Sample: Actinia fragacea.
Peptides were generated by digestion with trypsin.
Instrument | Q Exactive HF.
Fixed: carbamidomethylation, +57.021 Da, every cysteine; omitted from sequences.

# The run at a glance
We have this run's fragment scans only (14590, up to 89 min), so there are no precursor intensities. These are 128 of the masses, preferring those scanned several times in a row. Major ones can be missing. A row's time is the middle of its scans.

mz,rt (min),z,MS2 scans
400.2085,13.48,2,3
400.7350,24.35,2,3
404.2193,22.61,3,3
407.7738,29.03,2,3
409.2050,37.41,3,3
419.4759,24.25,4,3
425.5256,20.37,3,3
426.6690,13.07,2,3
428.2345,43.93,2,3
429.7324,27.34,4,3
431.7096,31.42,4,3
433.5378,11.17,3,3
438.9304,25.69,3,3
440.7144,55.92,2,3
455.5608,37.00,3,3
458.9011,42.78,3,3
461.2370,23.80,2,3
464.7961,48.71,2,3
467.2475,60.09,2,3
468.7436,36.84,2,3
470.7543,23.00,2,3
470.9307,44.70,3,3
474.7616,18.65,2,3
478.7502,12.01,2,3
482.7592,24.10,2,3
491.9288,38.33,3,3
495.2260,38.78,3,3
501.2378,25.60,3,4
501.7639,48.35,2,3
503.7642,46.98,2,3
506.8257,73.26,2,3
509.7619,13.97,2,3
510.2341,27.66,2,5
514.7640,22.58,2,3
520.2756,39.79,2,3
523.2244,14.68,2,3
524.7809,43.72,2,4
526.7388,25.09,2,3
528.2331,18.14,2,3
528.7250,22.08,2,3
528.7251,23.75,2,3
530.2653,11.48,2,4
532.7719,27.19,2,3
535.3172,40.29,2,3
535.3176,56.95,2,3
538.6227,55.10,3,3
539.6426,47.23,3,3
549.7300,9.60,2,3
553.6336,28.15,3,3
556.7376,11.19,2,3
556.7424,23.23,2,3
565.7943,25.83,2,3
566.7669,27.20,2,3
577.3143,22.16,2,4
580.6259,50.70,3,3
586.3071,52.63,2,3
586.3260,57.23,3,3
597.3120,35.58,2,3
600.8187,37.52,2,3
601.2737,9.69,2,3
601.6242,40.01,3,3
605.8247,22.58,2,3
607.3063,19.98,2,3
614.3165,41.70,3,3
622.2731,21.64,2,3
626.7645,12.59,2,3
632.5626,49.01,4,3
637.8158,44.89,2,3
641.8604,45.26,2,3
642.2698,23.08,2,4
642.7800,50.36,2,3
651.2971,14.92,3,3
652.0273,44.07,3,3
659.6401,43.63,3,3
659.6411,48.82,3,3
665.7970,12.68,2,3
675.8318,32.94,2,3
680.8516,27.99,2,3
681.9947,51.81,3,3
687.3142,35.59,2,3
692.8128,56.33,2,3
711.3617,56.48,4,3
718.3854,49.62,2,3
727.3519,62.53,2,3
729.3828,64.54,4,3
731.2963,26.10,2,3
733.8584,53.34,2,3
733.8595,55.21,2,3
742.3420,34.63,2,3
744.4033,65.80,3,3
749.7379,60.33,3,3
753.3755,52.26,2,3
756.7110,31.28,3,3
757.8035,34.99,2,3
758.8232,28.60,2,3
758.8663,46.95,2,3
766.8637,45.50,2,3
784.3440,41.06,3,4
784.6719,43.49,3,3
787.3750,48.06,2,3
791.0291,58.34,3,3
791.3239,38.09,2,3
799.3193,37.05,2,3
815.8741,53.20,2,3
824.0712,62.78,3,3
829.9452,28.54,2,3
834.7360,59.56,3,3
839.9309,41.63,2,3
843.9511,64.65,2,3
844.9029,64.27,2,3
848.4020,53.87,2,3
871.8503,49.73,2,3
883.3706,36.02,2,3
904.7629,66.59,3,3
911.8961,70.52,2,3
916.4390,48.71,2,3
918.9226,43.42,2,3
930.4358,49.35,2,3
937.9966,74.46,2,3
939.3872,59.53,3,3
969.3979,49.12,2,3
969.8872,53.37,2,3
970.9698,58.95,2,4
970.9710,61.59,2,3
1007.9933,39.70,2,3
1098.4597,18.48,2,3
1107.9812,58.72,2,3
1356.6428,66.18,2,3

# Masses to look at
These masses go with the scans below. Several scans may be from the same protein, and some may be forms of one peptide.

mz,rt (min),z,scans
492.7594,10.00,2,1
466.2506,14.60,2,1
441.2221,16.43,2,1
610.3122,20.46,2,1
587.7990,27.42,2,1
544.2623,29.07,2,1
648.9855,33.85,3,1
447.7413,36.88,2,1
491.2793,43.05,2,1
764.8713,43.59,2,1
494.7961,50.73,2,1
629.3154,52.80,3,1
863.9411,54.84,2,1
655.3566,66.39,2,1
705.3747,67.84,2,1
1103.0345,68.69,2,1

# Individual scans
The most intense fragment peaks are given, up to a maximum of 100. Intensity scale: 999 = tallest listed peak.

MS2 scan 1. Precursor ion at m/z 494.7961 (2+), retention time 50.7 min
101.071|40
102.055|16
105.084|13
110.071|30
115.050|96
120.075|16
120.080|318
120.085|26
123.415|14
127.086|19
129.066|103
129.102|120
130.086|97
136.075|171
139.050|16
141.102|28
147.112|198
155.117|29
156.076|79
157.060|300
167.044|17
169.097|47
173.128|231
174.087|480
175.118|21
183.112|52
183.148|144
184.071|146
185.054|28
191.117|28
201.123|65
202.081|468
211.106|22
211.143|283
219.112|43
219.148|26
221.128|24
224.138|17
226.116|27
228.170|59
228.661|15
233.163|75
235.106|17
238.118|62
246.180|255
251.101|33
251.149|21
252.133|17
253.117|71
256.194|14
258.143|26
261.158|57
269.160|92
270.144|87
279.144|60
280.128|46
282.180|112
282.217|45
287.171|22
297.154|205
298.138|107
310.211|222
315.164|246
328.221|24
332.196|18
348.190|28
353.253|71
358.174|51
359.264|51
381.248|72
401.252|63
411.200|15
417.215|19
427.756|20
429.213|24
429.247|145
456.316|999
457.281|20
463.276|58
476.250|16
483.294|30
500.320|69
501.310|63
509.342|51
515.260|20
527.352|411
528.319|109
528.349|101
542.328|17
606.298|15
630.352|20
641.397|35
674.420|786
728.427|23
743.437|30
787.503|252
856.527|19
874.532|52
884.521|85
Fragment matches: 120.080 is immonium F | 129.102 is y1-H2O | 130.086 is y1-NH3 | 141.102 is int AP-CO | 147.112 is y1 | 169.097 is int AP | 173.128 is int SL-CO | 174.087 is a2 | 183.112 is int SL-H2O | 183.148 is int PL-CO | 184.071 is b2-H2O | 185.054 is b2-NH3 | 191.117 is int FA-CO | 201.123 is int SL | 202.081 is b2 | 211.143 is int PL | 219.112 is int FA | 228.170 is y2-H2O | 228.661 is y4++ | 233.163 is int LF-CO | 246.180 is y2 | 261.158 is int LF | 282.180 is int APL | 287.171 is a3 | 297.154 is b3-H2O | 298.138 is b3-NH3 | 310.211 is int PLV | 315.164 is b3 | 332.196 is int LFA | 348.190 is int SLF | 359.264 is y3 | 381.248 is int APLV | 429.247 is int LFAP | 456.316 is y4 | 515.260 is b5-H2O | 527.352 is y5 | 674.420 is y6 | 787.503 is y7 | 856.527 is y8-H2O | 874.532 is y8
First choice: NSLFAPLVK, confident, 99%
Protein: Uncharacterized protein LOC116296688 (LOC116296688, A0A6P8HZ90, Actinia tenebrosa)

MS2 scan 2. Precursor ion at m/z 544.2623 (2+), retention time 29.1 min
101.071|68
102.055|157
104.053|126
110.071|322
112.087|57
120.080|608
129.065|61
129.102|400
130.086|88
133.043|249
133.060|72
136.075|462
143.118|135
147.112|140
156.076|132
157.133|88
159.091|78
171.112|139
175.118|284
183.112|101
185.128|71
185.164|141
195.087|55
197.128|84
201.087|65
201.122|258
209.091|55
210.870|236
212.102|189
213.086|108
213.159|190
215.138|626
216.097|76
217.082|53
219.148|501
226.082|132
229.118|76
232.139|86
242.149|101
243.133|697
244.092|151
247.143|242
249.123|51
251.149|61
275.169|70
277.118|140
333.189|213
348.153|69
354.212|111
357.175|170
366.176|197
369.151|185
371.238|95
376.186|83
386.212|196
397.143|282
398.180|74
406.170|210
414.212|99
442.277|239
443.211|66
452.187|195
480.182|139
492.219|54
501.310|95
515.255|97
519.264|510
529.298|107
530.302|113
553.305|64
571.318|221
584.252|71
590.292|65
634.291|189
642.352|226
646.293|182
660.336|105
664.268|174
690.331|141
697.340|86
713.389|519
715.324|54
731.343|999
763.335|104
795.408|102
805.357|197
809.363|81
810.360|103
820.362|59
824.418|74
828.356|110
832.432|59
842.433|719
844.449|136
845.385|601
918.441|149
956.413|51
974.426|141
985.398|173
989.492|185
Fragment matches: 102.055 is immonium E | 112.087 is immonium R-NH3 | 159.091 is immonium W | 175.118 is y1 | 215.138 is a2 | 232.139 is y2 | 243.133 is b2 | 333.189 is y3 | 357.175 is b3 | 366.176 is y6++ | 519.264 is y4 | 634.291 is y5 | 731.343 is y6 | 828.356 is y7-NH3 | 845.385 is y7 | 956.413 is y8-H2O | 974.426 is y8
First choice: LENPDWTGR, confident, 99%
Protein: NECAP-like protein CG9132 (LOC116286925, A0A6P8HA62, Actinia tenebrosa)

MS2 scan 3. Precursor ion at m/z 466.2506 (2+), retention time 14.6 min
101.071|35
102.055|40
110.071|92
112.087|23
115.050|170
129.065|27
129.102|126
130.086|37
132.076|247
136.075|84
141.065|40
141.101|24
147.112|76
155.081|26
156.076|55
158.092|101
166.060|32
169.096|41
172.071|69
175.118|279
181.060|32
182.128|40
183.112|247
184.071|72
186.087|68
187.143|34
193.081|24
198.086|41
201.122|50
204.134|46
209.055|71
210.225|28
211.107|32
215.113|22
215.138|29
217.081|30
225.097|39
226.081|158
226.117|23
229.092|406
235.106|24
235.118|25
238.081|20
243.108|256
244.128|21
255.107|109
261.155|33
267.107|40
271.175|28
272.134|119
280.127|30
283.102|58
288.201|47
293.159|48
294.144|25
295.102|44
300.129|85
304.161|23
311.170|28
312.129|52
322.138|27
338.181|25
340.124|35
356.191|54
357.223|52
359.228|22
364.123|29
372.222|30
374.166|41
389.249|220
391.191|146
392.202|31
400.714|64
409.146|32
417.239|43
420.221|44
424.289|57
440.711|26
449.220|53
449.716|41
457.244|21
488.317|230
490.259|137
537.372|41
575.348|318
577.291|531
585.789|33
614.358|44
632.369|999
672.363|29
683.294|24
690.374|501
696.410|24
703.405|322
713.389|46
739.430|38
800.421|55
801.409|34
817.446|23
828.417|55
Fragment matches: 101.071 is int AG-CO | 112.087 is immonium R-NH3 | 115.050 is b2 | 129.065 is int AG | 158.092 is y1-NH3 | 172.071 is int GN | 175.118 is y1 | 183.112 is int VT-H2O | 186.087 is int NA | 187.143 is int TL-CO | 201.122 is int VT | 215.138 is int TL | 226.117 is int GSV-H2O | 229.092 is b3 | 243.108 is int GNA | 244.128 is int GSV | 271.175 is y2-NH3 | 272.134 is a4 | 283.102 is b4-NH3 | 288.201 is y2 | 300.129 is b4 | 340.124 is b5-NH3 | 372.222 is y3-NH3 | 389.249 is y3 | 400.714 is y8-NH3++ | 457.244 is prec-H2O++ | 488.317 is y4 | 575.348 is y5 | 614.358 is y6-H2O | 632.369 is y6 | 703.405 is y7 | 800.421 is y8-NH3 | 817.446 is y8
First choice: GGNAGSVTLR, confident, 99%
Protein: Uncharacterized protein LOC116296688 (LOC116296688, A0A6P8HZ90, Actinia tenebrosa)

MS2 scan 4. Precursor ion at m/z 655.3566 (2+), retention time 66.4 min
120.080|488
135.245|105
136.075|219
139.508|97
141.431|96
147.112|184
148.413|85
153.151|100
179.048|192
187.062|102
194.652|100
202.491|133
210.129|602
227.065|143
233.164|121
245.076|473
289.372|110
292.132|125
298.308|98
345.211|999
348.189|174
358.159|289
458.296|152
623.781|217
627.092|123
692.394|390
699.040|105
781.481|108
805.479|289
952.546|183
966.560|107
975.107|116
Fragment matches: 120.080 is immonium F | 136.075 is immonium Y | 147.112 is y1 | 227.065 is b2-H2O | 245.076 is b2 | 345.211 is y3 | 348.189 is int IAY | 358.159 is b3 | 458.296 is y4 | 692.394 is y6 | 805.479 is y7 | 952.546 is y8
First choice: EDLFIAYLPTK, confident, 99%
Protein: phosphoethanolamine N-methyltransferase (LOC116291760, A0A6P8HIY7, Actinia tenebrosa)

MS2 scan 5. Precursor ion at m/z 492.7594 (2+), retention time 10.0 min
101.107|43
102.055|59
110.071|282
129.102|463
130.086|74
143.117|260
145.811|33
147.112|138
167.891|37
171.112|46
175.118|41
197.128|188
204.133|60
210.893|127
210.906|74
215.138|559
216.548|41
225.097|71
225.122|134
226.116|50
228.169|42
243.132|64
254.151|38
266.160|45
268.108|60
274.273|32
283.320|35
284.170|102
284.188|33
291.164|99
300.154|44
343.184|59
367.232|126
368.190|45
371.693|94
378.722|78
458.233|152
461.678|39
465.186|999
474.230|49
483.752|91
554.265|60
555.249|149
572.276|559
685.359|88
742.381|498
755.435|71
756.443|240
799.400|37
Fragment matches: 101.107 is immonium K | 102.055 is a1 | 110.071 is immonium H | 129.102 is y1-H2O | 130.086 is y1-NH3 | 143.117 is int LG-CO | 147.112 is y1 | 171.112 is int LG | 215.138 is a2 | 225.097 is int SH | 225.122 is b2-H2O | 243.132 is b2 | 266.160 is y2-H2O | 284.170 is y2 | 300.154 is b3 | 343.184 is y6++ | 371.693 is y7++ | 458.233 is y4 | 483.752 is prec-H2O++ | 554.265 is y5-H2O | 555.249 is y5-NH3 | 572.276 is y5 | 685.359 is y6 | 742.381 is y7
First choice: ELGINSSHK, confident, 98%
Protein: phosphoethanolamine N-methyltransferase (LOC116291760, A0A6P8HIY7, Actinia tenebrosa)

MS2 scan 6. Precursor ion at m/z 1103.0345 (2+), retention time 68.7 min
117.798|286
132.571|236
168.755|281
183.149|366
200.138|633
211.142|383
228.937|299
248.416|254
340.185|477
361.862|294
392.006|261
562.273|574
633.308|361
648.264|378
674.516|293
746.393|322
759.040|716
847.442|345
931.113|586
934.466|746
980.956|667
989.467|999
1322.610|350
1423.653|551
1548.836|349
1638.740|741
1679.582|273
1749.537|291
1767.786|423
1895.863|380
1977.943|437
Fragment matches: 183.149 is int LP-CO | 200.138 is a2 | 211.142 is int LP | 340.185 is int PIE | 562.273 is y4 | 633.308 is y5 | 746.393 is y6 | 847.442 is y7 | 934.466 is y8 | 980.956 is y17-NH3++ | 989.467 is y17++ | 1322.610 is y11 | 1423.653 is y12 | 1638.740 is y14 | 1767.786 is y15 | 1977.943 is y17
First choice: NLPIENTTDCLSTLANLCR, confident, 99%
Protein: Protein FAM49B-like (LOC116296881, A0A6P8I001, Actinia tenebrosa)

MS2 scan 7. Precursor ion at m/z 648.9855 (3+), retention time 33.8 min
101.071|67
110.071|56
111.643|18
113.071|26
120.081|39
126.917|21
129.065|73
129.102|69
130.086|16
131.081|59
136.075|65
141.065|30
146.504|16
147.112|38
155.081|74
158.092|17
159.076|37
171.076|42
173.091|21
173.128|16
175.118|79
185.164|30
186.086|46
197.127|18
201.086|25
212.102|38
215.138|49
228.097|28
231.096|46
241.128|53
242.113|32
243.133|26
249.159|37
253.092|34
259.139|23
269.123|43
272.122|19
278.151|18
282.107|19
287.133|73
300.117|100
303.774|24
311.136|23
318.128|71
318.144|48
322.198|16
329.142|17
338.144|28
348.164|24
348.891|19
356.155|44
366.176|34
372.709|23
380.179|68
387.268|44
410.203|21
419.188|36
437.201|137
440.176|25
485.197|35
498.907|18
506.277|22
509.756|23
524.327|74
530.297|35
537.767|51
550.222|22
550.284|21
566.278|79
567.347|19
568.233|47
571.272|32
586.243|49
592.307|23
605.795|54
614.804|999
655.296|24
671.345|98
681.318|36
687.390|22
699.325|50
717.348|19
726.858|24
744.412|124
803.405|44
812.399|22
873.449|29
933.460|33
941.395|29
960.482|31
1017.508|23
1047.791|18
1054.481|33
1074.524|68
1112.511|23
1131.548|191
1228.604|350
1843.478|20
Fragment matches: 101.071 is a2 | 110.071 is immonium H | 129.065 is b2 | 131.081 is int GT-CO | 136.075 is immonium Y | 141.065 is int GT-H2O | 155.081 is int PG | 158.092 is a3 | 159.076 is int GT | 175.118 is y1 | 186.086 is b3 | 212.102 is int PGG | 215.138 is int EI-CO | 231.096 is int TE | 243.133 is int EI | 259.139 is a4 | 269.123 is b4-H2O | 287.133 is b4 | 300.117 is int STE-H2O | 318.128 is int STE | 356.155 is b5-H2O | 372.709 is y6++ | 387.268 is y3 | 485.197 is int PGGGSE | 524.327 is y4 | 537.767 is y10++ | 566.278 is y11++ | 586.243 is b7-H2O | 605.795 is y12-H2O++ | 614.804 is y12++ | 671.345 is y13++ | 687.390 is y5 | 699.325 is b8-H2O | 726.858 is y14-H2O++ | 744.412 is y6 | 873.449 is y7 | 960.482 is y8 | 1017.508 is y9 | 1054.481 is b13-H2O | 1074.524 is y10 | 1131.548 is y11 | 1228.604 is y12
First choice: GAGTSTEIPGGGSEGYHVLR, confident, 99%
Protein: Golgi reassembly-stacking protein 2-like (LOC116288756, A0A6P8H7J2, Actinia tenebrosa)

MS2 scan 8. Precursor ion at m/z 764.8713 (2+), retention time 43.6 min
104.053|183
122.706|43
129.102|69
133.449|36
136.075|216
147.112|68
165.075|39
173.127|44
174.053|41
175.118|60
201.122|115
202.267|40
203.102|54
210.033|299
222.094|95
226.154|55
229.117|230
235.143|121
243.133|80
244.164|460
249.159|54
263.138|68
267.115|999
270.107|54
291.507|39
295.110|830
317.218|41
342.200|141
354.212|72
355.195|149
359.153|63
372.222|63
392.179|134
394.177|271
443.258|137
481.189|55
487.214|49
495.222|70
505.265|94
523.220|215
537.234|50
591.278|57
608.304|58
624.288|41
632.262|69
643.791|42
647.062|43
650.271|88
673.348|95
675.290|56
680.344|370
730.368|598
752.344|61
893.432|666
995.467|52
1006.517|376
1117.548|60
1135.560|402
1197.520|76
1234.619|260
Fragment matches: 104.053 is immonium M | 129.102 is y1-H2O | 136.075 is immonium Y | 147.112 is y1 | 201.122 is int VE-CO | 226.154 is y2-H2O | 229.117 is int VE | 235.143 is int YV-CO | 243.133 is int EL | 244.164 is y2 | 263.138 is int YV | 267.115 is a2 | 295.110 is b2 | 342.200 is int VEL | 354.212 is y3-H2O | 355.195 is y3-NH3 | 359.153 is int GTEA | 372.222 is y3 | 392.179 is int YVE | 394.177 is b3 | 443.258 is y4 | 495.222 is a4 | 505.265 is int YVEL | 523.220 is b4 | 673.348 is y6 | 730.368 is y7 | 893.432 is y8 | 1006.517 is y9 | 1117.548 is y10-H2O | 1135.560 is y10 | 1234.619 is y11
First choice: MYVELYGTEAQPK, confident, 99%
Protein: Uncharacterized protein LOC116296688 (LOC116296688, A0A6P8HZ90, Actinia tenebrosa)

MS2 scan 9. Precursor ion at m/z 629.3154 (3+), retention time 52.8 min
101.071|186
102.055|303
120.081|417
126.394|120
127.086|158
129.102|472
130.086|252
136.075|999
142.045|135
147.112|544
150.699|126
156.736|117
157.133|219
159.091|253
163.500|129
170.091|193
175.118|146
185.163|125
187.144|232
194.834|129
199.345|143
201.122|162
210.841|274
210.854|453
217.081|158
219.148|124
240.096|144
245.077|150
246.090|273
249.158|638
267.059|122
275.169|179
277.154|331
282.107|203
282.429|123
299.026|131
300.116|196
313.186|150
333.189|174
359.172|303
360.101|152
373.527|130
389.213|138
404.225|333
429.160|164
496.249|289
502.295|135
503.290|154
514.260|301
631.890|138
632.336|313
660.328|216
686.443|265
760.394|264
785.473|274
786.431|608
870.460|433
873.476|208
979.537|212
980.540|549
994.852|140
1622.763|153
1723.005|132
Fragment matches: 101.071 is a1 | 102.055 is immonium E | 129.102 is y1-H2O | 130.086 is y1-NH3 | 147.112 is y1 | 159.091 is immonium W | 282.107 is int PSD-H2O | 300.116 is int PSD | 313.186 is b3 | 333.189 is y2 | 404.225 is y3 | 429.160 is int PSDE | 496.249 is b5-H2O | 503.290 is y4 | 514.260 is b5 | 632.336 is y5 | 760.394 is y6 | 873.476 is y7
First choice: QAISNPSDEALQEVAWK, confident, 99%
Protein: Protein FAM49B-like (LOC116296881, A0A6P8I001, Actinia tenebrosa)

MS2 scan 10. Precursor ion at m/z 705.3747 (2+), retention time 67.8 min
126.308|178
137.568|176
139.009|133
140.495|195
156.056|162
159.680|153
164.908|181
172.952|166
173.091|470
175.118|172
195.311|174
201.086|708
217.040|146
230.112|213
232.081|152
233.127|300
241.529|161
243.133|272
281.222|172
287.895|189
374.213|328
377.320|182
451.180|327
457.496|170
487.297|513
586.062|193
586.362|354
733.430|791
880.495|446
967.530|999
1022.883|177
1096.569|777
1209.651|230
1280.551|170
Fragment matches: 173.091 is a2 | 175.118 is y1 | 201.086 is b2 | 243.133 is int EI | 374.213 is y4 | 487.297 is y5 | 586.362 is y6 | 733.430 is y7 | 880.495 is y8 | 967.530 is y9 | 1096.569 is y10 | 1209.651 is y11
First choice: AEIESFFVLGAAR, confident, 99%
Protein: Uncharacterized protein LOC116296688 (LOC116296688, A0A6P8HZ90, Actinia tenebrosa)

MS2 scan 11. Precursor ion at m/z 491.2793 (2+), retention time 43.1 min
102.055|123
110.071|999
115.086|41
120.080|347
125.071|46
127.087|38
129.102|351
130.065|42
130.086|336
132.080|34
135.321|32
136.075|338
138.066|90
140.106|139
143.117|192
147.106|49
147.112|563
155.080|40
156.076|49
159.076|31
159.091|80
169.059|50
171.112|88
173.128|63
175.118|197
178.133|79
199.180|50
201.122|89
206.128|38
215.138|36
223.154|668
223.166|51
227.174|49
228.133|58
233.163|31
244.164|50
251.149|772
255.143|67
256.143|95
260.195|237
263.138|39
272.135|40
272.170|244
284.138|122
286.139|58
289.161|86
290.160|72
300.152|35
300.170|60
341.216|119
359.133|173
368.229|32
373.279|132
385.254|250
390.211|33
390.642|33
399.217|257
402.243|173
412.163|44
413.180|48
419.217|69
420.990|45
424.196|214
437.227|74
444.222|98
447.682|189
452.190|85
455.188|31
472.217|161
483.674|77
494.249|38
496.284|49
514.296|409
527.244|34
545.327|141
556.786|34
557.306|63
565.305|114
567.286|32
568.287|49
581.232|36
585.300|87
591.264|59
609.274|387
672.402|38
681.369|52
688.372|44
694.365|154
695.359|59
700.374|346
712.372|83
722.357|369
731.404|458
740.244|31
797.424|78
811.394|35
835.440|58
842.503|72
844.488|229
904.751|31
Fragment matches: 110.071 is immonium H | 129.102 is y1-H2O | 130.086 is y1-NH3 | 147.112 is y1 | 159.091 is immonium W | 199.180 is int IL-CO | 223.154 is a2 | 227.174 is int IL | 251.149 is b2 | 260.195 is y2 | 286.139 is int GDI | 300.170 is int LW | 359.133 is int WGD | 373.279 is y3 | 419.217 is b3-H2O | 437.227 is b3 | 472.217 is int LWGD | 494.249 is b4 | 545.327 is y5 | 591.264 is b5-H2O | 609.274 is b5 | 694.365 is a6 | 722.357 is b6 | 731.404 is y6 | 835.440 is b7 | 844.488 is y7
First choice: HLWGDILK, confident, 99%
Protein: phosphoethanolamine N-methyltransferase (LOC116291760, A0A6P8HIY7, Actinia tenebrosa)

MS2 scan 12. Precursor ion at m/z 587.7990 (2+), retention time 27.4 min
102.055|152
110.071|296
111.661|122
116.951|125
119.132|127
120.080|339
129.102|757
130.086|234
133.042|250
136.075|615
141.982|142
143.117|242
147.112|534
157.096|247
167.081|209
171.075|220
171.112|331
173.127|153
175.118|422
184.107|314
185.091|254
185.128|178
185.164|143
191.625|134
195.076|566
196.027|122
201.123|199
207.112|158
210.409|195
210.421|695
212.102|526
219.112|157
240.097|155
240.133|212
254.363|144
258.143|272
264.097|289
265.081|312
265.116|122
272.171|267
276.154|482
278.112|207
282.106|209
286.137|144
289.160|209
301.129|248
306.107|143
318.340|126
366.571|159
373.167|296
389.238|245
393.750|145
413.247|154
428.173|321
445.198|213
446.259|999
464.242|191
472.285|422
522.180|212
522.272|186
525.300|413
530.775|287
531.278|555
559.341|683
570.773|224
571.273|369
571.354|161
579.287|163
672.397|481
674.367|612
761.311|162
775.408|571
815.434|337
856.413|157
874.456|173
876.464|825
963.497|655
Fragment matches: 102.055 is immonium E | 129.102 is y1-H2O | 130.086 is y1-NH3 | 147.112 is y1 | 184.107 is a2 | 195.076 is b2-NH3 | 212.102 is b2 | 258.143 is y2-H2O | 276.154 is y2 | 282.106 is b3-NH3 | 286.137 is int PST | 389.238 is y3 | 446.259 is y4 | 530.775 is y10++ | 559.341 is y5 | 579.287 is prec-NH3++ | 674.367 is y6 | 775.408 is y7 | 876.464 is y8 | 963.497 is y9
First choice: NPSTTDLGLEK, confident, 99%
Protein: Glutathione reductase (LOC116289952, A0A6P8HCF5, Actinia tenebrosa)

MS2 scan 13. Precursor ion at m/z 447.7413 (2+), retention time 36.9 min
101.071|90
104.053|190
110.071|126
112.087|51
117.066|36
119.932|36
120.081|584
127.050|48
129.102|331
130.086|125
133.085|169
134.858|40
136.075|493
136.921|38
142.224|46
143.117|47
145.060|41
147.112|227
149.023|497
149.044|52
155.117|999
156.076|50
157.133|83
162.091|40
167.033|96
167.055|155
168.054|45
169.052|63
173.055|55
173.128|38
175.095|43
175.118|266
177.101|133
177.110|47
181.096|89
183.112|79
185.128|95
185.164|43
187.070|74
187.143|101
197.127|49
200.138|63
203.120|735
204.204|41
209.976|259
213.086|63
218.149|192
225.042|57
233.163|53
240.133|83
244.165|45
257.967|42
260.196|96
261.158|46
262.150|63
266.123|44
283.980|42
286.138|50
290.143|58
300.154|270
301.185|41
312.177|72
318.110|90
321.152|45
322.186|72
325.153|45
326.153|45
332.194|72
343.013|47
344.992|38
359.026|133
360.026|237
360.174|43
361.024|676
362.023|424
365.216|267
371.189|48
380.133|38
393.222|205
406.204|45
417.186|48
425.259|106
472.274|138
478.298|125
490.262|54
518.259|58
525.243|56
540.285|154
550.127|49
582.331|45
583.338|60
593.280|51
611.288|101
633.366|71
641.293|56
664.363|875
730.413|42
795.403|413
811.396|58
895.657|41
Fragment matches: 104.053 is immonium M | 120.081 is immonium F | 129.102 is y1-H2O | 130.086 is y1-NH3 | 147.112 is y1 | 200.138 is y2-H2O | 203.120 is a2 | 218.149 is y2 | 300.154 is int GEL | 318.110 is int MGE | 332.194 is int LFA | 365.216 is y3 | 478.298 is y4 | 664.363 is y6 | 795.403 is y7
First choice: VMGELFAK, confident, 99%
Protein: NECAP-like protein CG9132 (LOC116286925, A0A6P8HA62, Actinia tenebrosa)

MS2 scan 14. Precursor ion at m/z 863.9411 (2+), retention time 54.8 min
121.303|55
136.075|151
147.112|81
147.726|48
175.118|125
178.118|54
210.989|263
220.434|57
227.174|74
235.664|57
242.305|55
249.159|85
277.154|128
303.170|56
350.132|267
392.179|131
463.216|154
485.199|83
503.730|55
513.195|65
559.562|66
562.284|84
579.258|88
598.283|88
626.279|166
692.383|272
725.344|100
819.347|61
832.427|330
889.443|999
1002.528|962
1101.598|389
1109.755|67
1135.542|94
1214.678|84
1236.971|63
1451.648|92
Fragment matches: 136.075 is immonium Y | 175.118 is y1 | 249.159 is int YL-CO | 277.154 is int YL | 350.132 is b3 | 392.179 is int DYL | 485.199 is a4 | 513.195 is b4 | 598.283 is a5 | 626.279 is b5 | 725.344 is b6 | 832.427 is y10 | 889.443 is y11 | 1002.528 is y12 | 1101.598 is y13 | 1135.542 is b12-H2O | 1214.678 is y14
First choice: AYDYLVIGGGSGGIASAR, probable, 90%
Protein: Glutathione reductase (LOC116289952, A0A6P8HCF5, Actinia tenebrosa)

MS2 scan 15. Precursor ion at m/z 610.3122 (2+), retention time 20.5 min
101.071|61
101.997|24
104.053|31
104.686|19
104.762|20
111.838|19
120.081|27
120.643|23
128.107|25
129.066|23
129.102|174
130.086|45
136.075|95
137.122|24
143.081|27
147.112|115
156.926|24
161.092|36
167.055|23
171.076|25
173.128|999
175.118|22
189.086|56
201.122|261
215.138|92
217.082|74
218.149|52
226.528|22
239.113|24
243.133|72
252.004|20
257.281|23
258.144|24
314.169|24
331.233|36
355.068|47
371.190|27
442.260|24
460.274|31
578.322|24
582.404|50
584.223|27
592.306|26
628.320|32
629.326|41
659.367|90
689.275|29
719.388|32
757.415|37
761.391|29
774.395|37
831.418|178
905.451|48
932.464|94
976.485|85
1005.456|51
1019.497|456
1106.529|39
Fragment matches: 101.071 is immonium Q | 129.102 is y1-H2O | 130.086 is y1-NH3 | 147.112 is y1 | 161.092 is int ST-CO | 171.076 is int ST-H2O | 173.128 is a2 | 189.086 is int ST | 201.122 is b2 | 215.138 is int EL-CO | 218.149 is y2 | 243.133 is int EL | 314.169 is int ELA | 331.233 is y3 | 371.190 is b4-H2O | 442.260 is y4-H2O | 460.274 is y4 | 659.367 is y6 | 774.395 is y7 | 831.418 is y8 | 932.464 is y9 | 1019.497 is y10
First choice: TVSTGDAQELAK, confident, 99%
Protein: small monomeric GTPase (LOC116286412, A0A6P8GX05, Actinia tenebrosa)

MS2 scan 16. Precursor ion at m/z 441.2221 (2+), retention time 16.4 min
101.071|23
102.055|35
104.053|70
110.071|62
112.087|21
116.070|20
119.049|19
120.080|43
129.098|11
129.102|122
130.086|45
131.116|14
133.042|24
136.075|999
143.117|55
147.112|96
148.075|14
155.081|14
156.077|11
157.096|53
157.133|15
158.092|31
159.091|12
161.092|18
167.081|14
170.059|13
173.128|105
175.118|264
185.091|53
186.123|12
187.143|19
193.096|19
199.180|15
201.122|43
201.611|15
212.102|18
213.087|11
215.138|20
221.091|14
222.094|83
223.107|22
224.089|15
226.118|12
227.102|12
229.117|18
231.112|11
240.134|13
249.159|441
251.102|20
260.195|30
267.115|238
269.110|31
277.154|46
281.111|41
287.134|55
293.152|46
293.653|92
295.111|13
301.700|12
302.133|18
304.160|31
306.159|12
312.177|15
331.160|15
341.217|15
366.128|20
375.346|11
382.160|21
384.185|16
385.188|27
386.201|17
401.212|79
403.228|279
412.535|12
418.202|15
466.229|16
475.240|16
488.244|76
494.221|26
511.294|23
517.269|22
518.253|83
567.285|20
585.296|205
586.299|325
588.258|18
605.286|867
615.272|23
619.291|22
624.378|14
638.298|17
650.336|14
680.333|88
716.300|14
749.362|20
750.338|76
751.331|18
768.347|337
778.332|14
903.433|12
Fragment matches: 102.055 is immonium E | 112.087 is immonium R-NH3 | 136.075 is immonium Y | 158.092 is y1-NH3 | 175.118 is y1 | 201.122 is int VE-CO | 223.107 is int YS-CO | 229.117 is int VE | 249.159 is a2 | 251.102 is int YS | 277.154 is b2 | 287.134 is y2-NH3 | 302.133 is int SDV | 304.160 is y2 | 366.128 is int YSD | 386.201 is y3-NH3 | 403.228 is y3 | 518.253 is y4 | 588.258 is y5-NH3 | 605.286 is y5 | 750.338 is y6-H2O | 768.347 is y6
First choice: LYSDVER, confident, 99%
Protein: phosphoethanolamine N-methyltransferase (LOC116291760, A0A6P8HIY7, Actinia tenebrosa)

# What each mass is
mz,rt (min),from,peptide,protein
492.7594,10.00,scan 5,ELGINSSHK,phosphoethanolamine N-methyltransferase (A0A6P8HIY7)
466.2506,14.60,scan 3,GGNAGSVTLR,Uncharacterized protein LOC116296688 (A0A6P8HZ90)
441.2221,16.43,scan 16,LYSDVER,phosphoethanolamine N-methyltransferase (A0A6P8HIY7)
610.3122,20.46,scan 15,TVSTGDAQELAK,small monomeric GTPase (A0A6P8GX05)
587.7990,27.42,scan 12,NPSTTDLGLEK,Glutathione reductase (A0A6P8HCF5)
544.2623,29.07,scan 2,LENPDWTGR,NECAP-like protein CG9132 (A0A6P8HA62)
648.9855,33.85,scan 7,GAGTSTEIPGGGSEGYHVLR,Golgi reassembly-stacking protein 2-like (A0A6P8H7J2)
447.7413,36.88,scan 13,VMGELFAK,NECAP-like protein CG9132 (A0A6P8HA62)
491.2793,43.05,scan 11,HLWGDILK,phosphoethanolamine N-methyltransferase (A0A6P8HIY7)
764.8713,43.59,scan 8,MYVELYGTEAQPK,Uncharacterized protein LOC116296688 (A0A6P8HZ90)
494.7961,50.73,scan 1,NSLFAPLVK,Uncharacterized protein LOC116296688 (A0A6P8HZ90)
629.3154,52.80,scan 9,QAISNPSDEALQEVAWK,Protein FAM49B-like (A0A6P8I001)
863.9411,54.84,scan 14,AYDYLVIGGGSGGIASAR,Glutathione reductase (A0A6P8HCF5)
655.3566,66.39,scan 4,EDLFIAYLPTK,phosphoethanolamine N-methyltransferase (A0A6P8HIY7)
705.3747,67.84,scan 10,AEIESFFVLGAAR,Uncharacterized protein LOC116296688 (A0A6P8HZ90)
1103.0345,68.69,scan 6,NLPIENTTDCLSTLANLCR,Protein FAM49B-like (A0A6P8I001)

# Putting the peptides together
- Scans 1, 3, 8 and 10: 4 peptides of Uncharacterized protein LOC116296688 (LOC116296688, A0A6P8HZ90, Actinia tenebrosa). These scans cover residues 289-298, 473-481, 701-713 and 894-906 of its 1075 residues.
- Scans 2 and 13: 2 peptides of NECAP-like protein CG9132 (LOC116286925, A0A6P8HA62, Actinia tenebrosa). These scans cover residues 37-45 and 63-70 of its 273 residues.
- Scans 4, 5, 11 and 16: 4 peptides of phosphoethanolamine N-methyltransferase (LOC116291760, A0A6P8HIY7, Actinia tenebrosa). These scans cover residues 12-18, 59-67, 118-125 and 186-196 of its 276 residues.
- Scans 6 and 9: 2 peptides of Protein FAM49B-like (LOC116296881, A0A6P8I001, Actinia tenebrosa). These scans cover residues 66-82 and 214-232 of its 324 residues.
- Scans 12 and 14: 2 peptides of Glutathione reductase (LOC116289952, A0A6P8HCF5, Actinia tenebrosa). These scans cover residues 15-32 and 281-291 of its 467 residues.